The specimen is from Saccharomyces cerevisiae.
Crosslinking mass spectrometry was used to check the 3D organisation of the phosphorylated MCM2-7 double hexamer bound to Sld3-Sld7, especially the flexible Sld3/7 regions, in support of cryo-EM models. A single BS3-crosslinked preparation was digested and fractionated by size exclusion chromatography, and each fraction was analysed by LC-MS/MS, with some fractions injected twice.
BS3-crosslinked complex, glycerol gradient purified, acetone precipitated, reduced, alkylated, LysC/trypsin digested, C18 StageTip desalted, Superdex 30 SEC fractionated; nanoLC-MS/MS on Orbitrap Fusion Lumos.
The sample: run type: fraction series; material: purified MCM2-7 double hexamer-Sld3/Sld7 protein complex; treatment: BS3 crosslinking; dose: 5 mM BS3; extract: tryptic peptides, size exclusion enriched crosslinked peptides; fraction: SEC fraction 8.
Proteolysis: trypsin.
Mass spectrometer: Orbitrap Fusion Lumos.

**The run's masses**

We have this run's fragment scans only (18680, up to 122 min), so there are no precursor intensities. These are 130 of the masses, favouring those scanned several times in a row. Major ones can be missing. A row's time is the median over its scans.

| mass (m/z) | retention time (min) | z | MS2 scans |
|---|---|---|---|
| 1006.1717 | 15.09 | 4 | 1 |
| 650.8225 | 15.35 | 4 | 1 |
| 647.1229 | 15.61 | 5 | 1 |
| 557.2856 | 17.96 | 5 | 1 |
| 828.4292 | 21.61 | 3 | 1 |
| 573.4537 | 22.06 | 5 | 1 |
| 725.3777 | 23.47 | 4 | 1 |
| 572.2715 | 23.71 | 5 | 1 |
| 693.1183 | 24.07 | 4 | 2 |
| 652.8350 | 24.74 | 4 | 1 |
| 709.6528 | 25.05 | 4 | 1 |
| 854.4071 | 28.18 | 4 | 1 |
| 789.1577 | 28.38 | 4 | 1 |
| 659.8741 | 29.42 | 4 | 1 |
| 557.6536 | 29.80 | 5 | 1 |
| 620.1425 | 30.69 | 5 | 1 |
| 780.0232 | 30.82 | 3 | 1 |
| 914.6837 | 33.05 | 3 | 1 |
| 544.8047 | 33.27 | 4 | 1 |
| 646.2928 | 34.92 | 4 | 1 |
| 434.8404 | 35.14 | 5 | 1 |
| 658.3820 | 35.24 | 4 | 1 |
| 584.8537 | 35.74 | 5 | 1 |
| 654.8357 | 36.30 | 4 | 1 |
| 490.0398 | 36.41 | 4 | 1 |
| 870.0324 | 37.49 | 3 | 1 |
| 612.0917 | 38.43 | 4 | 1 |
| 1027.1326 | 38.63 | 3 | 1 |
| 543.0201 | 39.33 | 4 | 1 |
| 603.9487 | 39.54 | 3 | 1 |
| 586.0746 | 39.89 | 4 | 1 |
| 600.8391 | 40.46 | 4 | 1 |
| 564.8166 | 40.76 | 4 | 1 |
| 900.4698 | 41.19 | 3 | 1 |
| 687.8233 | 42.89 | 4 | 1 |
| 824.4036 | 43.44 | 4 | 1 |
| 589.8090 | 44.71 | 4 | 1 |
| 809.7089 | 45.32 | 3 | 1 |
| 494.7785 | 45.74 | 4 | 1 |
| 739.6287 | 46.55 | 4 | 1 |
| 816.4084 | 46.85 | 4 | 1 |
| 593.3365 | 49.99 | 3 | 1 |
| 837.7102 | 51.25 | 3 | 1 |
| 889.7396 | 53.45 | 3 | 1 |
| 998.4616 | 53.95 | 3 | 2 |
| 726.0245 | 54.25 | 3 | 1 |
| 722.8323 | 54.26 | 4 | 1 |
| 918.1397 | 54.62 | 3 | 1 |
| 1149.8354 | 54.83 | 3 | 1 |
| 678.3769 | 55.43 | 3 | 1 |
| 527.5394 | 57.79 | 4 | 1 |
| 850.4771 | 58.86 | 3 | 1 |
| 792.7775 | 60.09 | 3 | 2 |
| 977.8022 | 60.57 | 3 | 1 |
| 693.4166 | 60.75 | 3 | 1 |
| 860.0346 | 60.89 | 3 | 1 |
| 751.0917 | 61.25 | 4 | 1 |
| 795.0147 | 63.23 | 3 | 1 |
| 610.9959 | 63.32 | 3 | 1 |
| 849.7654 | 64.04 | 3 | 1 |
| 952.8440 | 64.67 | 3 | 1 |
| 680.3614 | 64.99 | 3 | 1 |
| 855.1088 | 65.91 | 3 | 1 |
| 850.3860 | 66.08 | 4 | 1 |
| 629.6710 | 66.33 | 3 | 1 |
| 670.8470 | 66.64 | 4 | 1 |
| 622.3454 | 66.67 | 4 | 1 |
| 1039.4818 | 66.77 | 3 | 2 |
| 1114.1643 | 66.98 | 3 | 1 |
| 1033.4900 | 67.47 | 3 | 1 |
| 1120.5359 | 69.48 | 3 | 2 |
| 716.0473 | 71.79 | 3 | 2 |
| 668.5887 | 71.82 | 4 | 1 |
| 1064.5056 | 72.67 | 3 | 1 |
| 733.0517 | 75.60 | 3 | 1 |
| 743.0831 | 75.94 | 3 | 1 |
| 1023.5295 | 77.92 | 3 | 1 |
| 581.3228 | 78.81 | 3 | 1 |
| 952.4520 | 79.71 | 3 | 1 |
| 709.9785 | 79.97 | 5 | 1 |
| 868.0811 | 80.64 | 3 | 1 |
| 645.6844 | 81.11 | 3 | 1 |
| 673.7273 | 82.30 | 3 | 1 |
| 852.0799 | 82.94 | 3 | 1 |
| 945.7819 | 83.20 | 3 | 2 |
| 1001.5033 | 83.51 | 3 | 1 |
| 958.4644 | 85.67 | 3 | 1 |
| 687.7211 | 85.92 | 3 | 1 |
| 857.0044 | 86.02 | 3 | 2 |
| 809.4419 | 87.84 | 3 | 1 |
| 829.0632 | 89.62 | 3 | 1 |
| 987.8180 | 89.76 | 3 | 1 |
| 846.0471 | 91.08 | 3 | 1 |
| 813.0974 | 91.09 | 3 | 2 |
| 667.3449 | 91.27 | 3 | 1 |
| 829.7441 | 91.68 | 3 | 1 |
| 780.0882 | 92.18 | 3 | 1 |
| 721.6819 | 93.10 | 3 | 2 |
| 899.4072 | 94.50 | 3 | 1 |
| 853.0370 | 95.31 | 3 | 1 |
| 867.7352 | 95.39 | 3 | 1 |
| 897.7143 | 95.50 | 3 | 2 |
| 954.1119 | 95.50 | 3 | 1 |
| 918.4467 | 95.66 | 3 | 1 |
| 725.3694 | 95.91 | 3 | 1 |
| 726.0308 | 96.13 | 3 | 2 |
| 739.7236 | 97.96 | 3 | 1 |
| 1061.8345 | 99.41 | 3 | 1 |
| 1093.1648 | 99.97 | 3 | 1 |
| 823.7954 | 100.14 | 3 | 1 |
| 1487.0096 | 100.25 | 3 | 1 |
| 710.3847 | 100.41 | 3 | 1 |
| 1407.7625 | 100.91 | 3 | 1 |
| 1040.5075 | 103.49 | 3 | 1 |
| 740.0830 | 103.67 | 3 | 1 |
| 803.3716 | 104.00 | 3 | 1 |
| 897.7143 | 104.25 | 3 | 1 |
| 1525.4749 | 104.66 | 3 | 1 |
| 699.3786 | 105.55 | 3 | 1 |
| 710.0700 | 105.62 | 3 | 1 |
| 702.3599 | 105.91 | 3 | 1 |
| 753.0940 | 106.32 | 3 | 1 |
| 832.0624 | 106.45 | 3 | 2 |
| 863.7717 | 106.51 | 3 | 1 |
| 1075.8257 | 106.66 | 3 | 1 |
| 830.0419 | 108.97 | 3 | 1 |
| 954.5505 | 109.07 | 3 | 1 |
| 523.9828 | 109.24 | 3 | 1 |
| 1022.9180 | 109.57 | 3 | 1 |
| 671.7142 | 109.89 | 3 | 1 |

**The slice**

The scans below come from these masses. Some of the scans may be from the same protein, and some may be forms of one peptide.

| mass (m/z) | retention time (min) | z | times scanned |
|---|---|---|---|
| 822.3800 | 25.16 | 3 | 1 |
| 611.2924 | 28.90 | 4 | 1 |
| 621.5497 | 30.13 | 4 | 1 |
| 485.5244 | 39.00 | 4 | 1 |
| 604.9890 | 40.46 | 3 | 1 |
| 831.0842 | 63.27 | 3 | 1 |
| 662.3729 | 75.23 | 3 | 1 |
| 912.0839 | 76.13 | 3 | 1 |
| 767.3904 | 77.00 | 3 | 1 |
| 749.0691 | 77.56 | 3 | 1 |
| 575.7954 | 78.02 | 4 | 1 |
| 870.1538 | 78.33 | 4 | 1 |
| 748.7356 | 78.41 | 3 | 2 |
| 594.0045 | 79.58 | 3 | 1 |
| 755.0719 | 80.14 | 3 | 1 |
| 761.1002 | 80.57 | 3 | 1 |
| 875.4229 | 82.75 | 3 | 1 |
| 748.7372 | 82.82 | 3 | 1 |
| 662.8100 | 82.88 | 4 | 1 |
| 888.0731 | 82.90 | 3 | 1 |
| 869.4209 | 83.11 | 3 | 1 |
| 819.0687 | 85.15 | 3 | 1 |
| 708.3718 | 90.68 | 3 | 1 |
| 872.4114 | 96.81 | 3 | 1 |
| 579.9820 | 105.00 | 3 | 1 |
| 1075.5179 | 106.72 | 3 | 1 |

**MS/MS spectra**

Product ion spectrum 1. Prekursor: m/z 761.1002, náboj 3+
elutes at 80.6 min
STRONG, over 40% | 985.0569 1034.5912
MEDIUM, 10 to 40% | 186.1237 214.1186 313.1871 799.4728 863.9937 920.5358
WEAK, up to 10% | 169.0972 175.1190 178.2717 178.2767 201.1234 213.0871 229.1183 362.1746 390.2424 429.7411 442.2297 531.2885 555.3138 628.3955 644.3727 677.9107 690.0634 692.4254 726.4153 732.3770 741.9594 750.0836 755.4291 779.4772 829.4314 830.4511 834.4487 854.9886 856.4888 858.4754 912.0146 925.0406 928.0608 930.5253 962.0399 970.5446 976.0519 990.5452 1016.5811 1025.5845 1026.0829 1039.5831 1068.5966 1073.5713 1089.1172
Peaks accounted for: 628.3955 y11²⁺; 692.4254 y12²⁺; 741.9594 y13²⁺; 799.4728 y14²⁺; 863.9937 y15²⁺; 920.5358 y16²⁺; 985.0569 y17²⁺; 1034.5912 y18²⁺; 690.0634 y18³⁺; 214.1186 b2; 313.1871 b3; 442.2297 b4; 555.3138 b5; 201.1234 y4-NH3²⁺; 854.9886 y15-H2O²⁺; 912.0146 y16-NH3²⁺; 1025.5845 y18-H2O²⁺; 1026.0829 y18-NH3²⁺; 732.3770 b13-H2O²⁺; 186.1237 a2; 755.4291 p-NH3³⁺; 229.1183 int VE
Rank 1: NVVELEDVQEAVRLIRSAIK [0.90]

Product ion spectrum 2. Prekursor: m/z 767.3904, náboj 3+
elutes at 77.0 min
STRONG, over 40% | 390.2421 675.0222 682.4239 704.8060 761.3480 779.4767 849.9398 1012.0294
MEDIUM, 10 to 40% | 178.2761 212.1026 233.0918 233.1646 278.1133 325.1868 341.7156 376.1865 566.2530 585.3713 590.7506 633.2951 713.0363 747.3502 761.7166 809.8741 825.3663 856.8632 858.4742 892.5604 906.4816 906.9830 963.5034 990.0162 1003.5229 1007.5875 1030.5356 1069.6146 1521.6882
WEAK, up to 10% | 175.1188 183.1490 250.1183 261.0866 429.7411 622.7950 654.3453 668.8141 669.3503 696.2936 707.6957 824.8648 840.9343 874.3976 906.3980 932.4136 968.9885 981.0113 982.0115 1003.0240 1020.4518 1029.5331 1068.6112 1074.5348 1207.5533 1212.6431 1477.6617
Peaks accounted for: 175.1188 y1; 585.3713 y5; 682.4239 y6; 341.7156 y6²⁺; 779.4767 y7; 390.2421 y7²⁺; 892.5604 y8; 1007.5875 y9; 849.9398 y15²⁺; 906.4816 y16²⁺; 963.5034 y17²⁺; 1012.0294 y18²⁺; 675.0222 y18³⁺; 713.0363 y19³⁺; 278.1133 b2; 1521.6882 b13; 840.9343 y15-H2O²⁺; 1003.0240 y18-H2O²⁺; 1003.5229 y18-NH3²⁺; 261.0866 b2-NH3; 250.1183 a2; 761.7166 p-NH3³⁺; 212.1026 int NP; 325.1868 int PNL; 906.9830 y16²⁺+i
Rank 1: YNPNLPVTENIDLPPPLLSR plus a calcium ion in place of two protons (+37.947 Da), site not determined [0.90]

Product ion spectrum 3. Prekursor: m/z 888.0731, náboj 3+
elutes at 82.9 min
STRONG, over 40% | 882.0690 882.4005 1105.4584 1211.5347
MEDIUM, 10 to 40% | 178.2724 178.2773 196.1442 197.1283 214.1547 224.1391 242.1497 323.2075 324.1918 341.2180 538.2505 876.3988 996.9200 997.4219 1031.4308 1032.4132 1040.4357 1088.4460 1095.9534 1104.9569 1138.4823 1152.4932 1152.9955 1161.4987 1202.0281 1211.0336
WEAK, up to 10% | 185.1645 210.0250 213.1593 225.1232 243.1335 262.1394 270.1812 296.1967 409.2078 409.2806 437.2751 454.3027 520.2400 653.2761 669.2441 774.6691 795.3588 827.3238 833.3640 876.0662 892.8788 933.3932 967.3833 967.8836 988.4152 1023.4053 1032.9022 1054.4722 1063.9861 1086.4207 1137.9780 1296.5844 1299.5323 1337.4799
Peaks accounted for: 262.1394 y2; 409.2078 y3; 538.2505 y4; 653.2761 y5; 1086.4207 y8; 1299.5323 y11; 996.9200 y18²⁺; 1040.4357 y19²⁺; 1104.9569 y20²⁺; 1161.4987 y21²⁺; 774.6691 y21³⁺; 1211.0336 y22²⁺; 242.1497 b2; 341.2180 b3; 454.3027 b4; 520.2400 y4-H2O; 988.4152 y18-NH3²⁺; 1031.4308 y19-H2O²⁺; 1095.9534 y20-H2O²⁺; 1152.4932 y21-H2O²⁺; 1152.9955 y21-NH3²⁺; 1202.0281 y22-H2O²⁺; 224.1391 b2-H2O; 225.1232 b2-NH3; 323.2075 b3-H2O; 324.1918 b3-NH3; 437.2751 b4-NH3; 214.1547 a2; 882.0690 p-H2O³⁺; 882.4005 p-NH3³⁺; 185.1645 int LV-CO; 213.1593 int LV; 243.1335 int LE; 997.4219 y18²⁺+i; 1105.4584 y20²⁺+i; 1211.5347 y22²⁺+i
Rank 1: QLVLESGALVLSDGGVC[Carbamidomethyl]C[Carbamidomethyl]IDEFDK plus a calcium ion in place of two protons (+37.947 Da), site not determined [0.40]

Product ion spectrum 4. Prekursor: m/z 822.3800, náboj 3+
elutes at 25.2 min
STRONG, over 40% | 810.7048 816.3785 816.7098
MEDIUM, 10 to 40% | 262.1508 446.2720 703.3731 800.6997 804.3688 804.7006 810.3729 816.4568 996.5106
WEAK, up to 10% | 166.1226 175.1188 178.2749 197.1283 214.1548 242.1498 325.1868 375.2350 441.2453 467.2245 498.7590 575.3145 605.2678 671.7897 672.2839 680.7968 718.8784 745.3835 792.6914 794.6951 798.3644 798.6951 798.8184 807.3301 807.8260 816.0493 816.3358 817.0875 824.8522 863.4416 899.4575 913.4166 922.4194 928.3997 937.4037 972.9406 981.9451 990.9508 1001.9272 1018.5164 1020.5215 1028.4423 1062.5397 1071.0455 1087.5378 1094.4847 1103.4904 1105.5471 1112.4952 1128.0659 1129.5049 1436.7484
Peaks accounted for: 175.1188 y1; 262.1508 y2; 375.2350 y3; 446.2720 y4; 575.3145 y5; 703.3731 y6; 816.4568 y7; 1018.5164 y9; 1105.5471 y10; 745.3835 y13²⁺; 922.4194 y16²⁺; 990.9508 y17²⁺; 1112.4952 y19²⁺; 242.1498 b2; 680.7968 b11²⁺; 1087.5378 y10-H2O; 913.4166 y16-H2O²⁺; 981.9451 y17-H2O²⁺; 1103.4904 y19-H2O²⁺; 467.2245 b4-H2O; 605.2678 b5-NH3; 671.7897 b11-H2O²⁺; 672.2839 b11-NH3²⁺; 816.3358 b14-H2O²⁺; 937.4037 b16-NH3²⁺; 1001.9272 b17-NH3²⁺; 214.1548 a2; 816.3785 p-H2O³⁺; 816.7098 p-NH3³⁺
Rank 1: QINEHSQDRVESSDIQEALSR plus an aluminium ion in place of three protons (+23.958 Da), site not determined [0.90]

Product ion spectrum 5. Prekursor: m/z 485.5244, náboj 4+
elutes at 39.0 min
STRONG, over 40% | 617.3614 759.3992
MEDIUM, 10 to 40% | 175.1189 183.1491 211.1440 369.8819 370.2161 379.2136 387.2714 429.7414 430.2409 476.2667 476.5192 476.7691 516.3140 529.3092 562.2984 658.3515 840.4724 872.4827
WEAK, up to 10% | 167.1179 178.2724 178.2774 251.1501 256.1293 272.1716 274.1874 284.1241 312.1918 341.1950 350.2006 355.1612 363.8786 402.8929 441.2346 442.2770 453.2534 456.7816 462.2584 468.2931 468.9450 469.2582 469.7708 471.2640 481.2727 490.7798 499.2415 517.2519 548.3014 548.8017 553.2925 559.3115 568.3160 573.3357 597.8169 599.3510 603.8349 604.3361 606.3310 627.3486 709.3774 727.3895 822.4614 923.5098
Peaks accounted for: 175.1189 y1; 274.1874 y2; 387.2714 y3; 516.3140 y4; 617.3614 y5; 517.2519 b4; 727.3895 b6; 840.4724 b7; 923.5098 b8; 462.2584 b8²⁺; 562.2984 b10²⁺; 597.8169 b11²⁺; 599.3510 y5-H2O; 499.2415 b4-H2O; 709.3774 b6-H2O; 822.4614 b7-H2O; 453.2534 b8-H2O²⁺; 553.2925 b10-H2O²⁺; 481.2727 p-NH3⁴⁺; 284.1241 int T[Dehydrated]EA; 355.1612 int T[Dehydrated]EAA
Rank 1: EHIHPIIT[Dehydrated]EAAKTELVR [0.55]; or EHIHPIITE[Dehydrated]AAKTELVR [0.30]

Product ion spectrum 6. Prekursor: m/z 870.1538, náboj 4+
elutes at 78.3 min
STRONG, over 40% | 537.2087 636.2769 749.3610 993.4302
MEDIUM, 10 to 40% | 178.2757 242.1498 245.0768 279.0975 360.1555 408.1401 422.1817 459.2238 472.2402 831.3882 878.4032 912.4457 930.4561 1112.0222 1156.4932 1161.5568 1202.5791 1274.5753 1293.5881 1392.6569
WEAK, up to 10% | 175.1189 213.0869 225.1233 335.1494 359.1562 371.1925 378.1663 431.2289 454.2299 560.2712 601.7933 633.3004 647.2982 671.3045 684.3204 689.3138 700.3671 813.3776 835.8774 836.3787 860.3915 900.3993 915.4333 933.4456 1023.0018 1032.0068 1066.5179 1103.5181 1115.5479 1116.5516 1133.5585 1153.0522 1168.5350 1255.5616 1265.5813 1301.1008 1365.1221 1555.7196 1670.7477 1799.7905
Peaks accounted for: 175.1189 y1; 335.1494 y2; 422.1817 y3; 537.2087 y4; 636.2769 y5; 749.3610 y6; 878.4032 y7; 993.4302 y8; 1156.4932 y9; 1255.5616 y10; 1168.5350 y20²⁺; 1274.5753 y22²⁺; 242.1498 b2; 371.1925 b3; 472.2402 b4; 684.3204 b6; 831.3882 b7; 930.4561 b8; 1032.0068 b19²⁺; 1112.0222 b20²⁺; 1161.5568 b21²⁺; 1365.1221 b24²⁺; 860.3915 y7-H2O; 1265.5813 y22-H2O²⁺; 225.1233 b2-NH3; 454.2299 b4-H2O; 813.3776 b7-H2O; 912.4457 b8-H2O; 1023.0018 b19-H2O²⁺; 1103.5181 b20-NH3²⁺; 1153.0522 b21-NH3²⁺; 213.0869 int PD; 245.0768 int DE; 279.0975 int YD; 359.1562 int QET; 360.1555 int PDF; 378.1663 int VYD; 408.1401 int YDE; 459.2238 int PDFV; 671.3045 int PDFVPD
Rank 1: LQETPDFVPDGQTPHSISLC[Carbamidomethyl]VYDELVDSC[Carbamidomethyl]R [0.99]

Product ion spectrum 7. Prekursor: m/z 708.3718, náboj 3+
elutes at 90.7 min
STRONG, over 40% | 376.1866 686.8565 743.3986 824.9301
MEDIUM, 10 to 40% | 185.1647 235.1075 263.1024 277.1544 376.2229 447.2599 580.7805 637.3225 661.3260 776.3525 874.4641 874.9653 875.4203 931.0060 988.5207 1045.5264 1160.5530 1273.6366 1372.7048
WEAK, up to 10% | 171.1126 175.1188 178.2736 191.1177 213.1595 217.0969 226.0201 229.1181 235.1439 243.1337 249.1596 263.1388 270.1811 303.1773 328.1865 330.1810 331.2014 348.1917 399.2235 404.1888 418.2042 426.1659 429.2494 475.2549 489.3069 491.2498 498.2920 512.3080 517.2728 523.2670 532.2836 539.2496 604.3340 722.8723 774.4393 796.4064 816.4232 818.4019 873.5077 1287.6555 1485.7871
Peaks accounted for: 175.1188 y1; 404.1888 y3; 532.2836 y4; 661.3260 y5; 776.3525 y6; 875.4203 y7; 1045.5264 y8; 523.2670 y8²⁺; 1160.5530 y9; 580.7805 y9²⁺; 1273.6366 y10; 637.3225 y10²⁺; 1372.7048 y11; 686.8565 y11²⁺; 1485.7871 y12; 743.3986 y12²⁺; 824.9301 y13²⁺; 874.4641 y14²⁺; 931.0060 y15²⁺; 988.5207 y16²⁺; 263.1024 b2; 376.1866 b3; 475.2549 b4; 816.4232 y13-NH3²⁺; 235.1075 a2; 348.1917 a3; 447.2599 a4; 185.1647 int LV-CO; 213.1595 int LV; 229.1181 int DL; 235.1439 int VY-CO; 249.1596 int YL-CO; 263.1388 int VY; 270.1811 int K[Acetyl]V; 277.1544 int YL; 328.1865 int DLV; 376.2229 int LVY; 399.2235 int LDK[Acetyl]; 489.3069 int LVYL; 491.2498 int DLVY; 498.2920 int VLDK[Acetyl]; 874.9653 y14²⁺+i
Rank 1: FDLVYLVLDK[Acetyl]VDEKNDR [0.90]

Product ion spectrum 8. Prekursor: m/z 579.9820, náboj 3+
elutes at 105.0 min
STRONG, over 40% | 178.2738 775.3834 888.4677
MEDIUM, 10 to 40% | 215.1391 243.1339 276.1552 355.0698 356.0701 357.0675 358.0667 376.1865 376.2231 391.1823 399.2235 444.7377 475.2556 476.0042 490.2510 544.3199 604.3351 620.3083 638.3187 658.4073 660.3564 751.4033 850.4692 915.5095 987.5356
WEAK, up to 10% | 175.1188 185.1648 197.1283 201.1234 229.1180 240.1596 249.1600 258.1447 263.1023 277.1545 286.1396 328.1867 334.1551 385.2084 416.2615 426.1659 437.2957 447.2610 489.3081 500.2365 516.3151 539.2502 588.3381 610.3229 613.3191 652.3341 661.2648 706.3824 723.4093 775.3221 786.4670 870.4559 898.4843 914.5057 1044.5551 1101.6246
Compared with scan 7, this peptide measures about 385.17 Da lighter. The peaks in common include that scan's b2, b3 and b4. Moved by the same mass: that scan's y5 to 276.1552 (y2 here), y6 to 391.1823 (y3 here), y7 to 490.2510 (y4 here), y8 to 660.3564 (y5 here), y9 to 775.3834 (y6 here).
Peaks accounted for: 276.1552 y2; 391.1823 y3; 490.2510 y4; 660.3564 y5; 775.3834 y6; 888.4677 y7; 444.7377 y7²⁺; 987.5356 y8; 263.1023 b2; 376.1865 b3; 475.2556 b4; 638.3187 b5; 751.4033 b6; 850.4692 b7; 258.1447 y2-H2O; 870.4559 y7-H2O; 620.3083 b5-H2O; 447.2610 a4; 610.3229 a5; 723.4093 a6; 201.1234 int DL-CO; 229.1180 int DL; 249.1600 int YL-CO; 277.1545 int YL; 286.1396 int DK[Acetyl]; 328.1867 int DLV; 376.2231 int LVY; 385.2084 int DK[Acetyl]V; 399.2235 int LDK[Acetyl]; 489.3081 int LVYL; 500.2365 int DK[Acetyl]VD
Rank 1: FDLVYLVLDK[Acetyl]VDEK [0.90]

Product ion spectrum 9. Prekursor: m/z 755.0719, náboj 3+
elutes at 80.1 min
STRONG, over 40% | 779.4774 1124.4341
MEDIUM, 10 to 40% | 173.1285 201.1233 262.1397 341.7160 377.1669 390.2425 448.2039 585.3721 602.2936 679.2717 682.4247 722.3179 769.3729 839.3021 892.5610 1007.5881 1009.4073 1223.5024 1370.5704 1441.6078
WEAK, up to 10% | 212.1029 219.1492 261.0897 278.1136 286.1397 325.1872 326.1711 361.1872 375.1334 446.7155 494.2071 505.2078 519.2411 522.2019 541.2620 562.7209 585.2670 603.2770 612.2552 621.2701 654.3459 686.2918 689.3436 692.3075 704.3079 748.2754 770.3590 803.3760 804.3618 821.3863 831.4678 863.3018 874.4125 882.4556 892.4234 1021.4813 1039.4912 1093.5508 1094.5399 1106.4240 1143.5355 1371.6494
Compared with scan 2, this peptide measures about 36.96 Da lighter. Recurring here: that scan's b2, y5, y6, y6²⁺, y7, y7²⁺, y8 and y9.
Peaks accounted for: 585.3721 y5; 682.4247 y6; 341.7160 y6²⁺; 779.4774 y7; 390.2425 y7²⁺; 892.5610 y8; 1007.5881 y9; 278.1136 b2; 602.2936 b5; 1143.5355 b10; 1371.6494 b12; 261.0897 b2-NH3; 585.2670 b5-NH3; 325.1872 int PNL; 326.1711 int DLP
Rank 1: YNPNLPVTEN[Deamidated]IDLPPPLLSR [0.75]; or YNPN[Deamidated]LPVTENIDLPPPLLSR [0.10]

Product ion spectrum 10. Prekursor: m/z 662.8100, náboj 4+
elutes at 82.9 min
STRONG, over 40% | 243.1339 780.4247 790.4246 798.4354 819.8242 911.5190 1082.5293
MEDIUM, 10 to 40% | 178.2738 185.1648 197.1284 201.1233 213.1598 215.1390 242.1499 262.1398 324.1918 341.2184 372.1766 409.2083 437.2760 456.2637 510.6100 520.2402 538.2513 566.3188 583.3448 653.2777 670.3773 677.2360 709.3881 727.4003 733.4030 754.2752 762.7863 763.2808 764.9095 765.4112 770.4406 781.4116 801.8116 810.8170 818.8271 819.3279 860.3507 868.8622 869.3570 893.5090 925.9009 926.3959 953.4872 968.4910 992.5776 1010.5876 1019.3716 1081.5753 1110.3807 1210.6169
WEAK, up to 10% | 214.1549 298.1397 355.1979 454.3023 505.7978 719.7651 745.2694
Peaks accounted for: 262.1398 y2; 409.2083 y3; 538.2513 y4; 677.2360 y5; 1110.3807 y8; 719.7651 y12²⁺; 763.2808 y13²⁺; 819.8242 y14²⁺; 869.3570 y15²⁺; 925.9009 y16²⁺; 242.1499 b2; 341.2184 b3; 454.3023 b4; 583.3448 b5; 670.3773 b6; 727.4003 b7; 798.4354 b8; 911.5190 b9; 1010.5876 b10; 520.2402 y4-H2O; 754.2752 y13-H2O²⁺; 810.8170 y14-H2O²⁺; 860.3507 y15-H2O²⁺; 324.1918 b3-NH3; 437.2760 b4-NH3; 566.3188 b5-NH3; 709.3881 b7-H2O; 780.4247 b8-H2O; 781.4116 b8-NH3; 893.5090 b9-H2O; 992.5776 b10-H2O; 214.1549 a2; 770.4406 a8; 185.1648 int LV-CO; 201.1233 int LS; 213.1598 int LV; 215.1390 int LE-CO; 243.1339 int LE; 926.3959 y16²⁺+i
Rank 1: QLVLESGALVLSDGGVC[Carbamidomethyl]C[Carbamidomethyl]IDEFDK with an aluminium ion in place of three protons (+23.958 Da) (unlocalised) [0.90]

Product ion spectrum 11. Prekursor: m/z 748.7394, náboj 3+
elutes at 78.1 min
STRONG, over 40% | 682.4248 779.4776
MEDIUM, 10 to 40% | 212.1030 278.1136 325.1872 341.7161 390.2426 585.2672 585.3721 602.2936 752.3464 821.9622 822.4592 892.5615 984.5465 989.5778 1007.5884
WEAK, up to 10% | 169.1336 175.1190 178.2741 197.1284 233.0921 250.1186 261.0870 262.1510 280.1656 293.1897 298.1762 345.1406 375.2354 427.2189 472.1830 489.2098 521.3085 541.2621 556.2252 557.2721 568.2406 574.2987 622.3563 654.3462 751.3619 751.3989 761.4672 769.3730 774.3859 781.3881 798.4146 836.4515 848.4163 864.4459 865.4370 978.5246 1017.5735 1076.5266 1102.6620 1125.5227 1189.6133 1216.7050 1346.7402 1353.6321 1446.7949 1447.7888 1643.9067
Relative to scan 2, this peptide measures about 55.95 Da lighter. Recurring here: scan 2's b2, y1, y5, y6, y6²⁺, y7, y7²⁺ and y8. Shifted by that mass, divided by the ion's charge: scan 2's y15²⁺ to 821.9622.
Peaks accounted for: 175.1190 y1; 262.1510 y2; 375.2354 y3; 585.3721 y5; 293.1897 y5²⁺; 682.4248 y6; 341.7161 y6²⁺; 779.4776 y7; 390.2426 y7²⁺; 892.5615 y8; 989.5778 y9; 1102.6620 y10; 1216.7050 y11; 1446.7949 y13; 821.9622 y15²⁺; 278.1136 b2; 489.2098 b4; 602.2936 b5; 798.4146 b7; 761.4672 y7-H2O; 261.0870 b2-NH3; 472.1830 b4-NH3; 585.2672 b5-NH3; 781.3881 b7-NH3; 1125.5227 b10-NH3; 250.1186 a2; 574.2987 a5; 169.1336 int PV-CO; 197.1284 int PV; 212.1030 int NP; 280.1656 int PVT-H2O; 298.1762 int PVT; 325.1872 int PNL; 345.1406 int TEN; 427.2189 int PVTE; 521.3085 int PNLPV; 541.2621 int PVTEN; 622.3563 int PNLPVT; 654.3462 int PVTENI; 822.4592 y15²⁺+i; 1447.7888 y13+i
Rank 1: YNPNLPVTENID[Dehydrated]LPPPLLSR [0.85]

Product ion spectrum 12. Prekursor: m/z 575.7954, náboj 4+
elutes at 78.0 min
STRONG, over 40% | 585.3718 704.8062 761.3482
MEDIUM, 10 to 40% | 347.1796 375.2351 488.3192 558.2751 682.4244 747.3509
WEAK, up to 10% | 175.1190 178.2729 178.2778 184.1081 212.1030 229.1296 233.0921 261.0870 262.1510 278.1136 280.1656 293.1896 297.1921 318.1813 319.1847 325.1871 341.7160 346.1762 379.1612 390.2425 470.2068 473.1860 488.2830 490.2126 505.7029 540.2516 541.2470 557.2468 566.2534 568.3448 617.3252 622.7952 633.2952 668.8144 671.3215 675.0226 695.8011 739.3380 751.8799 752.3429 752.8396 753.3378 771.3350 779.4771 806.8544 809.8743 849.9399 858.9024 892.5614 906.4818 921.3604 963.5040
Same neutral mass as scan 2, in a different charge state. The peaks in common include scan 2's y6, y6²⁺, y7, y7²⁺, y8, y15²⁺, y16²⁺ and y17²⁺.
Peaks accounted for: 175.1190 y1; 262.1510 y2; 375.2351 y3; 488.3192 y4; 585.3718 y5; 293.1896 y5²⁺; 682.4244 y6; 341.7160 y6²⁺; 779.4771 y7; 390.2425 y7²⁺; 892.5614 y8; 751.8799 y13²⁺; 849.9399 y15²⁺; 906.4818 y16²⁺; 963.5040 y17²⁺; 278.1136 b2; 568.3448 y5-NH3; 261.0870 b2-NH3; 325.1871 int PNL
Rank 1: YNPNLPVTENIDLPPPLLSR with a calcium ion in place of two protons (+37.947 Da) (unlocalised) [0.90]

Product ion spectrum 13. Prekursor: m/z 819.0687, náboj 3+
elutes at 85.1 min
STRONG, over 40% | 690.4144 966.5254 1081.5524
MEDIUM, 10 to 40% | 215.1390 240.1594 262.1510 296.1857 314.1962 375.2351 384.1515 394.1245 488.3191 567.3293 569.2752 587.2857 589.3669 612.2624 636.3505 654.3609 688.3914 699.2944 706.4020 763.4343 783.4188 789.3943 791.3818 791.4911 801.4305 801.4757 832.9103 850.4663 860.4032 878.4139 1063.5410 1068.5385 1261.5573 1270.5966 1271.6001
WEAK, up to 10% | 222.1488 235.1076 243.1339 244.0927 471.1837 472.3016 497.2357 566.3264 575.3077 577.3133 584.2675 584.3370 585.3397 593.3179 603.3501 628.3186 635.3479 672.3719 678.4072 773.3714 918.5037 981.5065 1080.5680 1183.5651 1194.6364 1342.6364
Peaks accounted for: 763.4343 y6; 850.4663 y7; 981.5065 y8; 1068.5385 y9; 1183.5651 y10; 1270.5966 y11; 243.1339 b2; 587.2857 b5; 569.2752 b5-H2O; 215.1390 a2; 1271.6001 y11+i
Rank 1: EIMNVLK[Acetyl]DQASDSMSFNELIK at M+1 [0.90]

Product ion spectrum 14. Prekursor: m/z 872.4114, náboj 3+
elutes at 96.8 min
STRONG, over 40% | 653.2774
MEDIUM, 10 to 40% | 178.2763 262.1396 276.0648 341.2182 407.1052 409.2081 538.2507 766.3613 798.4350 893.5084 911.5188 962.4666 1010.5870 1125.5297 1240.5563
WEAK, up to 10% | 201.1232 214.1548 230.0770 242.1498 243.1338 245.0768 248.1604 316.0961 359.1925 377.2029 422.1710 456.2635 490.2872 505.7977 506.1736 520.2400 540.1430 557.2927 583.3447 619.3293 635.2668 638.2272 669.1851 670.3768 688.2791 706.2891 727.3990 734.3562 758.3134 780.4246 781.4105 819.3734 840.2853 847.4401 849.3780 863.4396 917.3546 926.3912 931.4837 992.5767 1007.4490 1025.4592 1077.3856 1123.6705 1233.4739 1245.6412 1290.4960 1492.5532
Compared with scan 10, this peptide measures about 33.00 Da lighter. Recurring here: that scan's b6, b7, b8, b9, b10, y2, y3 and y4. Moved by the same mass: that scan's y8 to 1077.3856.
Peaks accounted for: 262.1396 y2; 409.2081 y3; 538.2507 y4; 653.2774 y5; 766.3613 y6; 926.3912 y7; 1077.3856 y8; 1233.4739 y10; 1290.4960 y11; 1492.5532 y13; 242.1498 b2; 341.2182 b3; 583.3447 b5; 670.3768 b6; 727.3990 b7; 798.4350 b8; 911.5188 b9; 1010.5870 b10; 1123.6705 b11; 520.2400 y4-H2O; 635.2668 y5-H2O; 780.4246 b8-H2O; 781.4105 b8-NH3; 893.5084 b9-H2O; 992.5767 b10-H2O; 214.1548 a2; 201.1232 int LS; 230.0770 int DGG; 243.1338 int LE; 245.0768 int DE; 540.1430 int C[Trioxidation]C[Carbamidomethyl]ID
Rank 1: QLVLESGALVLSDGGVC[Trioxidation]C[Carbamidomethyl]IDEFDK [0.90]

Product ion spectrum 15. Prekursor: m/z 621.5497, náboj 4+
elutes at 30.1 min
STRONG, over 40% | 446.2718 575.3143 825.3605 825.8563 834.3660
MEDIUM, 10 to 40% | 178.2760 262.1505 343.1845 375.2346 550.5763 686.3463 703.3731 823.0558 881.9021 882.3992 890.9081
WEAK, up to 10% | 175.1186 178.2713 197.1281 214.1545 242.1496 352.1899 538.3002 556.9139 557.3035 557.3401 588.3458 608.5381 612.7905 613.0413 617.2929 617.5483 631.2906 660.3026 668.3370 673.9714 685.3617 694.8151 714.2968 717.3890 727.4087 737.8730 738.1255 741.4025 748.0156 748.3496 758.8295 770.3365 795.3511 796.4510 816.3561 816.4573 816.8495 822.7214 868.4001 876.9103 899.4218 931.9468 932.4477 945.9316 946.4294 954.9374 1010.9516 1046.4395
Peaks accounted for: none
Rank 1: unidentified

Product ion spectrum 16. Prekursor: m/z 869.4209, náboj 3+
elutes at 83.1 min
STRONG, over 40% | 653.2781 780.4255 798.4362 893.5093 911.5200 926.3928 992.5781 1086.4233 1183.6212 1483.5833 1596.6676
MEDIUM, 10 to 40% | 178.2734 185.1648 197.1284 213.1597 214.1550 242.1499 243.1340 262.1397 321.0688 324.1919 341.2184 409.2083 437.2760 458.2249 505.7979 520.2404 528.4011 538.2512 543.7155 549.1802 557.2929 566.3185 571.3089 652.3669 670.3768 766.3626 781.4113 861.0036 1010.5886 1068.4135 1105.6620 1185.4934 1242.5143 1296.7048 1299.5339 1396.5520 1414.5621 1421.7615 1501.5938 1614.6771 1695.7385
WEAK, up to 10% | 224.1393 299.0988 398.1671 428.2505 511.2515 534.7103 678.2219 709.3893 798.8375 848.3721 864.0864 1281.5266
Peaks accounted for: none
Rank 1: unassigned

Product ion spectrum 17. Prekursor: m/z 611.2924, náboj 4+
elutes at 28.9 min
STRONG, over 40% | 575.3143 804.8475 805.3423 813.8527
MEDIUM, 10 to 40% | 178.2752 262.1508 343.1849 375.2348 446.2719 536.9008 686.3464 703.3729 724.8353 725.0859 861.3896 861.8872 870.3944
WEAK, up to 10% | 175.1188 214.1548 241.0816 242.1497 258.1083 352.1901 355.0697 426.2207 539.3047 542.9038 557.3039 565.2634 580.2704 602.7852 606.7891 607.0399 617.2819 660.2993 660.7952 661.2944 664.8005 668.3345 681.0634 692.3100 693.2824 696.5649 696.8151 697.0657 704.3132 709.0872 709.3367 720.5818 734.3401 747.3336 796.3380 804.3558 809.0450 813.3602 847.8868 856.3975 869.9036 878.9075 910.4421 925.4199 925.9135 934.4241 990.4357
Compared with scan 4, the neutral mass is about 22.98 Da lighter. The peaks in common include that scan's b2, y1, y2, y3, y4, y5 and y6.
Peaks accounted for: 175.1188 y1; 262.1508 y2; 375.2348 y3; 446.2719 y4; 575.3143 y5; 703.3729 y6; 352.1901 y6²⁺; 910.4421 y16²⁺; 734.3401 y19³⁺; 242.1497 b2; 813.8527 b14²⁺; 542.9038 b14³⁺; 870.3944 b15²⁺; 934.4241 b16²⁺; 557.3039 y5-H2O; 686.3464 y6-NH3; 343.1849 y6-H2O²⁺; 693.2824 b6-NH3; 660.2993 b11-H2O²⁺; 660.7952 b11-NH3²⁺; 704.3132 b12-NH3²⁺; 747.3336 b13-H2O²⁺; 804.8475 b14-H2O²⁺; 805.3423 b14-NH3²⁺; 861.3896 b15-H2O²⁺; 861.8872 b15-NH3²⁺; 925.4199 b16-H2O²⁺; 925.9135 b16-NH3²⁺; 990.4357 b17-NH3²⁺; 214.1548 a2; 606.7891 p-H2O⁴⁺; 607.0399 p-NH3⁴⁺; 258.1083 int QE; 661.2944 b11-NH3²⁺+i
Rank 1: QIN[Deamidated]EHSQDRVESSDIQEALSR [0.80]; or Q[Deamidated]INEHSQDRVESSDIQEALSR [0.05]

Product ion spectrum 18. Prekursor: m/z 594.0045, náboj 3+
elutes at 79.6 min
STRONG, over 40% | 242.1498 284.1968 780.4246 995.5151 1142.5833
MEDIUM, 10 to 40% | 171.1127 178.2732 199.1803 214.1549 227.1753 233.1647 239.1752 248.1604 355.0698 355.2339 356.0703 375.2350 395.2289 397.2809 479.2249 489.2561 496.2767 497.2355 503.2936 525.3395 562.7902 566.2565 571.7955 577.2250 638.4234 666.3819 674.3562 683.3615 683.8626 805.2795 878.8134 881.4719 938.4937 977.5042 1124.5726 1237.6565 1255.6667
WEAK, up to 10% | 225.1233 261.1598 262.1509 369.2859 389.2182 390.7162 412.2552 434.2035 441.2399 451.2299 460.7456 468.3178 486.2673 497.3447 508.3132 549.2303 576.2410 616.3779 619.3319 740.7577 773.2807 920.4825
Peaks accounted for: 248.1604 y2; 395.2289 y3; 496.2767 y4; 666.3819 y5; 780.4246 y6; 390.7162 y6²⁺; 881.4719 y7; 441.2399 y7²⁺; 938.4937 y8; 995.5151 y9; 1142.5833 y10; 571.7955 y10²⁺; 1255.6667 y11; 171.1127 b2; 284.1968 b3; 397.2809 b4; 525.3395 b5; 638.4234 b6; 920.4825 y8-H2O; 460.7456 y8-H2O²⁺; 977.5042 y9-H2O; 489.2561 y9-H2O²⁺; 1124.5726 y10-H2O; 562.7902 y10-H2O²⁺; 1237.6565 y11-H2O; 619.3319 y11-H2O²⁺; 683.3615 y12-H2O²⁺; 508.3132 b5-NH3; 369.2859 a4; 497.3447 a5; 199.1803 int IL-CO; 214.1549 int LQ-CO; 227.1753 int IL; 233.1647 int LF-CO; 242.1498 int LQ; 261.1598 int LF; 355.2339 int LLQ; 389.2182 int QLF; 468.3178 int ILLQ; 683.8626 y12-H2O²⁺+i
Rank 1: GILLQLFGGTNK[Acetyl]TFTK [0.90]

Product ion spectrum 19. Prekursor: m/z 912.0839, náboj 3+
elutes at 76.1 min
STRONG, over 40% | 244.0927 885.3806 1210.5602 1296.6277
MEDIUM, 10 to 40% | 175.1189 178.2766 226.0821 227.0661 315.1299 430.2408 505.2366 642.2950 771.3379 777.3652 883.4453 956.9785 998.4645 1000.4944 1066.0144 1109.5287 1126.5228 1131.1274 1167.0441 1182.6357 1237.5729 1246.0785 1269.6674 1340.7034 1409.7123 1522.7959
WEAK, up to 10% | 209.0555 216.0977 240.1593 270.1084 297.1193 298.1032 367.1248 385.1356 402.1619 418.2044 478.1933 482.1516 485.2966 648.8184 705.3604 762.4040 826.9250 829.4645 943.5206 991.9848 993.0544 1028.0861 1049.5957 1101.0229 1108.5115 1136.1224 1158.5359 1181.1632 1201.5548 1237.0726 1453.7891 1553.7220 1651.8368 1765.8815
Peaks accounted for: 175.1189 y1; 418.2044 y3; 505.2366 y4; 642.2950 y5; 771.3379 y6; 885.3806 y7; 998.4645 y8; 1126.5228 y9; 1296.6277 y10; 648.8184 y10²⁺; 1409.7123 y11; 705.3604 y11²⁺; 1522.7959 y12; 1651.8368 y13; 1765.8815 y14; 883.4453 y14²⁺; 956.9785 y15²⁺; 1000.4944 y16²⁺; 1066.0144 y17²⁺; 1109.5287 y18²⁺; 1167.0441 y19²⁺; 1210.5602 y20²⁺; 1246.0785 y21²⁺; 244.0927 b2; 315.1299 b3; 402.1619 b4; 1108.5115 y9-H2O; 991.9848 y16-NH3²⁺; 1101.0229 y18-NH3²⁺; 1158.5359 y19-NH3²⁺; 1201.5548 y20-H2O²⁺; 1237.0726 y21-H2O²⁺; 1237.5729 y21-NH3²⁺; 226.0821 b2-H2O; 227.0661 b2-NH3; 297.1193 b3-H2O; 298.1032 b3-NH3; 385.1356 b4-NH3; 216.0977 a2; 478.1933 int SFNE
Rank 1: DQASDSMSFNELIK[Acetyl]QINEHSQDR [0.90]

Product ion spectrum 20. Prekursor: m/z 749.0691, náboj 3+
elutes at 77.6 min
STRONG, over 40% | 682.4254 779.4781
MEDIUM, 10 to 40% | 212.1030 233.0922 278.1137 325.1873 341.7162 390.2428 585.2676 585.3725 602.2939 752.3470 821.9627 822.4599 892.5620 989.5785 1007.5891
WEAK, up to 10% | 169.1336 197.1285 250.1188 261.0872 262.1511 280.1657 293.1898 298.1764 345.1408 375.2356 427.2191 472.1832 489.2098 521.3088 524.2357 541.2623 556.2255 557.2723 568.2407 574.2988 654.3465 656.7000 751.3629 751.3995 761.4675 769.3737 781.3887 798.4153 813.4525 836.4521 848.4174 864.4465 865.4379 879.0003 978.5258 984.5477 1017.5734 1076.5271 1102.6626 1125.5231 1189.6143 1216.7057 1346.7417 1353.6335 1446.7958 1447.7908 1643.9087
Relative to scan 11, the neutral mass is about 0.99 Da heavier. The peaks in common include scan 11's y3, y5, y5²⁺, y6, y6²⁺, y7, y7²⁺ and y8. Moved by the same mass, divided by the ion's charge: scan 11's y13 to 1447.7908, y15²⁺ to 822.4599.
Peaks accounted for: 262.1511 y2; 375.2356 y3; 585.3725 y5; 293.1898 y5²⁺; 682.4254 y6; 341.7162 y6²⁺; 779.4781 y7; 390.2428 y7²⁺; 892.5620 y8; 1007.5891 y9; 1346.7417 y12; 1447.7908 y13; 1643.9087 y15; 822.4599 y15²⁺; 879.0003 y16²⁺; 984.5477 y18²⁺; 656.7000 y18³⁺; 278.1137 b2; 489.2098 b4; 602.2939 b5; 798.4153 b7; 1125.5231 b10; 1353.6335 b12; 761.4675 y7-H2O; 989.5785 y9-H2O; 1102.6626 y10-H2O; 813.4525 y15-H2O²⁺; 261.0872 b2-NH3; 472.1832 b4-NH3; 585.2676 b5-NH3; 781.3887 b7-NH3; 250.1188 a2; 574.2988 a5; 169.1336 int PV-CO; 197.1285 int PV; 212.1030 int NP; 280.1657 int PVT-H2O; 298.1764 int PVT; 325.1873 int PNL; 427.2191 int PVTE; 521.3088 int PNLPV; 524.2357 int PVTEN[Ammonia-loss]
Rank 1: YNPNLPVTEN[Ammonia-loss]IDLPPPLLSR [0.70]

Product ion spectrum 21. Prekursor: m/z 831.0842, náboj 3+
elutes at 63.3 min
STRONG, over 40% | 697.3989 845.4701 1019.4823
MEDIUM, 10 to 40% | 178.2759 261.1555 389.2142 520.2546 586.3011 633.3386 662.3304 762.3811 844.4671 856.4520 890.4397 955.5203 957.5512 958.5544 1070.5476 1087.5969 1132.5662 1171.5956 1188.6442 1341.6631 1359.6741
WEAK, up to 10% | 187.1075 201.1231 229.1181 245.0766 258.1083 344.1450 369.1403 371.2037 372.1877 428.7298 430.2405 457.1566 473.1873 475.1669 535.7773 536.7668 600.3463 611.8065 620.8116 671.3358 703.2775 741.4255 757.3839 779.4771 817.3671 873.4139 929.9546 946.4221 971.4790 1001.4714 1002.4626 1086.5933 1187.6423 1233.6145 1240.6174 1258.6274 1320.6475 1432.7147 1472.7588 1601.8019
Peaks accounted for: 261.1555 y2; 389.2142 y3; 520.2546 y4; 633.3386 y5; 762.3811 y6; 890.4397 y7; 1019.4823 y8; 1132.5662 y9; 1233.6145 y10; 1320.6475 y11; 187.1075 b2; 741.4255 b6; 856.4520 b7; 428.7298 b7²⁺; 955.5203 b8; 1070.5476 b9; 535.7773 b9²⁺; 1171.5956 b10; 586.3011 b10²⁺; 1258.6274 b11; 1359.6741 b12; 1472.7588 b13; 1601.8019 b14; 929.9546 b16²⁺; 371.2037 y3-H2O; 372.1877 y3-NH3; 873.4139 y7-NH3; 1001.4714 y8-H2O; 1002.4626 y8-NH3; 1240.6174 b11-H2O; 620.8116 b11-H2O²⁺; 1341.6631 b12-H2O; 671.3358 b12-H2O²⁺; 201.1231 int LD-CO; 229.1181 int LD; 258.1083 int EQ
Rank 1: VSDK[Acetyl]RLDVDTSTIEQELMQNK [0.60]; or [Acetyl]-VSDKRLDVDTSTIEQELMQNK [0.25]

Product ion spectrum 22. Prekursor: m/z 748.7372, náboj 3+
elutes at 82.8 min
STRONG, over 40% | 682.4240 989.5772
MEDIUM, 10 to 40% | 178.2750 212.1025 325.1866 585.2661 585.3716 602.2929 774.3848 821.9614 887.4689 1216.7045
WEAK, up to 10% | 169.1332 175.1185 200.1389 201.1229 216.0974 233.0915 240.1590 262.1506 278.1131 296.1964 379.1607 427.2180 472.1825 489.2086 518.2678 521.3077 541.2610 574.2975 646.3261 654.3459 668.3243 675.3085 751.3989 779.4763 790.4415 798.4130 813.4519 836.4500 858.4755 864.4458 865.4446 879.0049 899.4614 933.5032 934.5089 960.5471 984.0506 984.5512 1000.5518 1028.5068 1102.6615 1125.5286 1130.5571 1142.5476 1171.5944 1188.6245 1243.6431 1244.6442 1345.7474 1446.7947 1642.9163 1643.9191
Same precursor as scan 11, but 5 min later. Recurring here: that scan's y5, y6, y7, y9, y10, y11, y13 and y15²⁺.
Peaks accounted for: 175.1185 y1; 262.1506 y2; 585.3716 y5; 682.4240 y6; 779.4763 y7; 989.5772 y9; 1102.6615 y10; 1216.7045 y11; 1345.7474 y12; 1446.7947 y13; 1642.9163 y15; 821.9614 y15²⁺; 984.0506 y18²⁺; 278.1131 b2; 489.2086 b4; 602.2929 b5; 798.4130 b7; 899.4614 b8; 1028.5068 b9; 1142.5476 b10; 813.4519 y15-NH3²⁺; 472.1825 b4-NH3; 585.2661 b5-NH3; 1125.5286 b10-NH3; 574.2975 a5; 201.1229 int VT; 212.1025 int NP; 325.1866 int PNL; 427.2180 int PVTE; 521.3077 int PNLPV; 541.2610 int PVTEN; 654.3459 int PVTENI; 1643.9191 y15+i
Rank 1: YNPNLPVTENID[Dehydrated]LPPPLLSR [0.90]

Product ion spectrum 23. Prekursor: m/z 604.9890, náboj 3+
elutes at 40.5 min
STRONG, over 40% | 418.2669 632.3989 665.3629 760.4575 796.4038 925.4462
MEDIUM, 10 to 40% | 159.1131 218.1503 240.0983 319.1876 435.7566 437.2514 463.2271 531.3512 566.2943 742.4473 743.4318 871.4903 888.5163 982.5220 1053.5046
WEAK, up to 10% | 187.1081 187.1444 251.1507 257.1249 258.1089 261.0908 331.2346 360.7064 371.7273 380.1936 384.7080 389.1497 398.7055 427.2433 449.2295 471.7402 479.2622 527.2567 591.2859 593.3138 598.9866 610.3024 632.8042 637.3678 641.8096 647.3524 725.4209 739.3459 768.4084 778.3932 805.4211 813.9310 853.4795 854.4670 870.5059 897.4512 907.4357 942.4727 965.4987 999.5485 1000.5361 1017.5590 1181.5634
Peaks accounted for: 218.1503 y2; 331.2346 y3; 418.2669 y4; 531.3512 y5; 632.3989 y6; 760.4575 y7; 888.5163 y8; 1017.5590 y9; 813.9310 y14²⁺; 187.1081 b2; 437.2514 b4; 566.2943 b5; 665.3629 b6; 796.4038 b7; 398.7055 b7²⁺; 925.4462 b8; 463.2271 b8²⁺; 1053.5046 b9; 527.2567 b9²⁺; 1181.5634 b10; 591.2859 b10²⁺; 641.8096 b11²⁺; 742.4473 y7-H2O; 743.4318 y7-NH3; 371.7273 y7-H2O²⁺; 870.5059 y8-H2O; 871.4903 y8-NH3; 435.7566 y8-H2O²⁺; 999.5485 y9-H2O; 1000.5361 y9-NH3; 805.4211 y14-NH3²⁺; 854.4670 y15-H2O²⁺; 647.3524 b6-H2O; 778.3932 b7-H2O; 907.4357 b8-H2O; 632.8042 b11-H2O²⁺; 159.1131 a2; 637.3678 a6; 768.4084 a7; 897.4512 a8; 598.9866 p-H2O³⁺; 240.0983 int EQ-H2O; 251.1507 int LH; 257.1249 int QQ; 258.1089 int EQ; 261.0908 int ME; 380.1936 int LHE; 389.1497 int MEQ; 479.2622 int VLHE
Rank 1: SVLHEVMEQQTISIAK [0.99]

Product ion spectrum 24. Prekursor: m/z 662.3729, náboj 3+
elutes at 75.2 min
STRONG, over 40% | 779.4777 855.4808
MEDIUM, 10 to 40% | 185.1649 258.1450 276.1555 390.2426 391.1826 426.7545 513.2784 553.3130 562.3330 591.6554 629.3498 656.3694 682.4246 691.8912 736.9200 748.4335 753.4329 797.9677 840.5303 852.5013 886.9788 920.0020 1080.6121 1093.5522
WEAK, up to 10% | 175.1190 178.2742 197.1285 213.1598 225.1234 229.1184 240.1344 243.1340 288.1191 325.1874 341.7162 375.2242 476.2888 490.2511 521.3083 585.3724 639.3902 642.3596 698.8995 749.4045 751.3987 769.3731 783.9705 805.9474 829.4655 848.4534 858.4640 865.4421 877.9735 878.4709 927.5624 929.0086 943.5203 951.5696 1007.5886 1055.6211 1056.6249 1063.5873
Relative to scan 22, this peptide measures about 259.09 Da lighter. Shared peaks include scan 22's y1, y5, y6 and y7.
Peaks accounted for: 175.1190 y1; 585.3724 y5; 682.4246 y6; 341.7162 y6²⁺; 779.4777 y7; 390.2426 y7²⁺; 1007.5886 y9; 325.1874 b3; 521.3083 b5; 751.3987 b7; 865.4421 b8; 1093.5522 b10; 656.3694 p-H2O³⁺
Rank 1: PNLPVTENIDLPPPLLSR [0.99]

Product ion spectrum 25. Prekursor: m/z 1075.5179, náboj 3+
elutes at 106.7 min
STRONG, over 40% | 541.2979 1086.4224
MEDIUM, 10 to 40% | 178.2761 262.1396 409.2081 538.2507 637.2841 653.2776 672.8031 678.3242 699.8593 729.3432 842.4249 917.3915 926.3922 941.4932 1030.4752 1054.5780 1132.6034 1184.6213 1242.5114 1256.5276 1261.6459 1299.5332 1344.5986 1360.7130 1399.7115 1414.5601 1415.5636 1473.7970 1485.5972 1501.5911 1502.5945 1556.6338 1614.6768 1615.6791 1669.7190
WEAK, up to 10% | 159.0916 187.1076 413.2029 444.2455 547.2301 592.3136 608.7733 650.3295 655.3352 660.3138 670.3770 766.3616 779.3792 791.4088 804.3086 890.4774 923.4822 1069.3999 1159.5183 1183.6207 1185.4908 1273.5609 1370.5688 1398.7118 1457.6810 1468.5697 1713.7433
Compared with scan 10, the neutral mass is about 576.32 Da heavier. Shared peaks include scan 10's y2, y3 and y4.
Peaks accounted for: 262.1396 y2; 409.2081 y3; 538.2507 y4; 653.2776 y5; 766.3616 y6; 926.3922 y7; 1086.4224 y8; 1185.4908 y9; 1242.5114 y10; 1299.5332 y11; 1414.5601 y12; 1501.5911 y13; 1614.6768 y14; 1713.7433 y15; 729.3432 b6; 842.4249 b7; 941.4932 b8; 1054.5780 b9; 1183.6207 b10; 592.3136 b10²⁺; 1398.7118 b13; 699.8593 b13²⁺; 1069.3999 y8-NH3; 413.2029 b7-NH3²⁺; 923.4822 b8-H2O; 655.3352 b12-H2O²⁺; 187.1076 a2; 1399.7115 b13+i; 1415.5636 y12+i; 1502.5945 y13+i; 1615.6791 y14+i
Rank 1: DVDTK[Acetyl]QLVLESGALVLSDGGVC[Carbamidomethyl]C[Carbamidomethyl]IDEFDK [0.85]

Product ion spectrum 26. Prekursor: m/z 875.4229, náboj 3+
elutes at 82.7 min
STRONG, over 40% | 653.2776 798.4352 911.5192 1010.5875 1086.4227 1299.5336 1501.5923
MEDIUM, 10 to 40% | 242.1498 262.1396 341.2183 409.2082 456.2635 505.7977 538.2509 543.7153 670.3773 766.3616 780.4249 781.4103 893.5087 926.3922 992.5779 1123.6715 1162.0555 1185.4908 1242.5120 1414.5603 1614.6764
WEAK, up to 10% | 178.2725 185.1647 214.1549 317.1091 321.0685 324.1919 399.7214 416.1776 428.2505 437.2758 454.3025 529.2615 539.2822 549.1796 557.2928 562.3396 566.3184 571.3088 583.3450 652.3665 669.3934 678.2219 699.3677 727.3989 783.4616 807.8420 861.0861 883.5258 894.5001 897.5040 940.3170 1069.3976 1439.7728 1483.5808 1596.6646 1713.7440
Against scan 14, this peptide measures about 9.03 Da heavier. Shared peaks include scan 14's b10, b11, y2, y3, y4, y5, y6 and y7. Moved by the same mass: that scan's y8 to 1086.4227, y10 to 1242.5120, y11 to 1299.5336, y13 to 1501.5923.
Peaks accounted for: 262.1396 y2; 409.2082 y3; 538.2509 y4; 653.2776 y5; 766.3616 y6; 926.3922 y7; 1086.4227 y8; 543.7153 y8²⁺; 1185.4908 y9; 1242.5120 y10; 1299.5336 y11; 1414.5603 y12; 1501.5923 y13; 1614.6764 y14; 807.8420 y14²⁺; 1713.7440 y15; 242.1498 b2; 341.2183 b3; 454.3025 b4; 583.3450 b5; 670.3773 b6; 727.3989 b7; 798.4352 b8; 911.5192 b9; 1010.5875 b10; 1123.6715 b11; 1439.7728 b15; 1069.3976 y8-NH3; 1483.5808 y13-H2O; 1596.6646 y14-H2O; 324.1919 b3-NH3; 437.2758 b4-NH3; 566.3184 b5-NH3; 652.3665 b6-H2O; 780.4249 b8-H2O; 781.4103 b8-NH3; 893.5087 b9-H2O; 894.5001 b9-NH3; 992.5779 b10-H2O; 214.1549 a2; 883.5258 a9; 317.1091 int SDGG; 321.0685 int C[Carbamidomethyl]C[Carbamidomethyl]; 549.1796 int C[Carbamidomethyl]C[Carbamidomethyl]ID
Rank 1: QLVLESGALVLSDGGVC[Carbamidomethyl]C[Carbamidomethyl]IDEFDK [0.99]

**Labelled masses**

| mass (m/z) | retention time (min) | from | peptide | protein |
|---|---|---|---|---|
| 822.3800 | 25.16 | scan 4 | QINEHSQDRVESSDIQEALSR with an aluminium ion in place of three protons (+23.958 Da); the site is not settled | MCM4 |
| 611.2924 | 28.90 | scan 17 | QIN[Deamidated]EHSQDRVESSDIQEALSR (site uncertain) | MCM4 |
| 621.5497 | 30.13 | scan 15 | not assigned | - |
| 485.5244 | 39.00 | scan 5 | EHIHPIIT[Dehydrated]EAAKTELVR (site uncertain) | MCM4 |
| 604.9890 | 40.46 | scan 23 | SVLHEVMEQQTISIAK | MCM4 |
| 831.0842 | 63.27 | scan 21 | VSDK[Acetyl]RLDVDTSTIEQELMQNK (site uncertain) | MCM4 |
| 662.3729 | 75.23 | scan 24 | PNLPVTENIDLPPPLLSR | MCM4 |
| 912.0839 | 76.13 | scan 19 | DQASDSMSFNELIK[Acetyl]QINEHSQDR | MCM4 |
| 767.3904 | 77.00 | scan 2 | YNPNLPVTENIDLPPPLLSR and a calcium ion in place of two protons (+37.947 Da), position not fixed by the fragments | MCM4 |
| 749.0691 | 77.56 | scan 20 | YNPNLPVTEN[Ammonia-loss]IDLPPPLLSR (uncertain) | MCM4, if the peptide is right |
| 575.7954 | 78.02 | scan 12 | YNPNLPVTENIDLPPPLLSR and a calcium ion in place of two protons (+37.947 Da), position not fixed by the fragments | MCM4 |
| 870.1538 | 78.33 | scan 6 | LQETPDFVPDGQTPHSISLC[Carbamidomethyl]VYDELVDSC[Carbamidomethyl]R | MCM4 |
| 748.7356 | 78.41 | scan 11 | YNPNLPVTENID[Dehydrated]LPPPLLSR | MCM4 |
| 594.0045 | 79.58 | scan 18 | GILLQLFGGTNK[Acetyl]TFTK | MCM4 |
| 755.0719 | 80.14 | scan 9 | YNPNLPVTEN[Deamidated]IDLPPPLLSR (site uncertain) | MCM4 |
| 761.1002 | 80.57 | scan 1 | NVVELEDVQEAVRLIRSAIK | MCM4 |
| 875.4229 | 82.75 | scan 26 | QLVLESGALVLSDGGVC[Carbamidomethyl]C[Carbamidomethyl]IDEFDK | MCM4 |
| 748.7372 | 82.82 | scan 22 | YNPNLPVTENID[Dehydrated]LPPPLLSR | MCM4 |
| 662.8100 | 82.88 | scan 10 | QLVLESGALVLSDGGVC[Carbamidomethyl]C[Carbamidomethyl]IDEFDK with an aluminium ion in place of three protons (+23.958 Da); the site is not settled | MCM4 |
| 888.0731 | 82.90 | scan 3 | QLVLESGALVLSDGGVC[Carbamidomethyl]C[Carbamidomethyl]IDEFDK and a calcium ion in place of two protons (+37.947 Da), position not fixed by the fragments (only a guess) | MCM4, if the peptide is right |
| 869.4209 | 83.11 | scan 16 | not assigned | - |
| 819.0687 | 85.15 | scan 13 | EIMNVLK[Acetyl]DQASDSMSFNELIK at M+1 | MCM4 |
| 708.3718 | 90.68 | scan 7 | FDLVYLVLDK[Acetyl]VDEKNDR | MCM4 |
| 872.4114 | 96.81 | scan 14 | QLVLESGALVLSDGGVC[Trioxidation]C[Carbamidomethyl]IDEFDK | MCM4 |
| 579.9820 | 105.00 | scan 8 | FDLVYLVLDK[Acetyl]VDEK | MCM4 |
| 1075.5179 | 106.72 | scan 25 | DVDTK[Acetyl]QLVLESGALVLSDGGVC[Carbamidomethyl]C[Carbamidomethyl]IDEFDK | MCM4 |

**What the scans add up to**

- Scans 1, 2, 4, 5, 6, 7, 8, 9, 10, 11, 12, 13, 14, 17, 18, 19, 21, 22, 23, 24, 25 and 26: 15 peptides of DNA replication licensing factor MCM4 (MCM4, P30665). These scans cover residues 399-428, 469-489, 539-554, 608-636, 643-658, 682-718, 756-772, 815-834 and 868-909 of its 933 residues. Scans 3 and 20 may belong here too.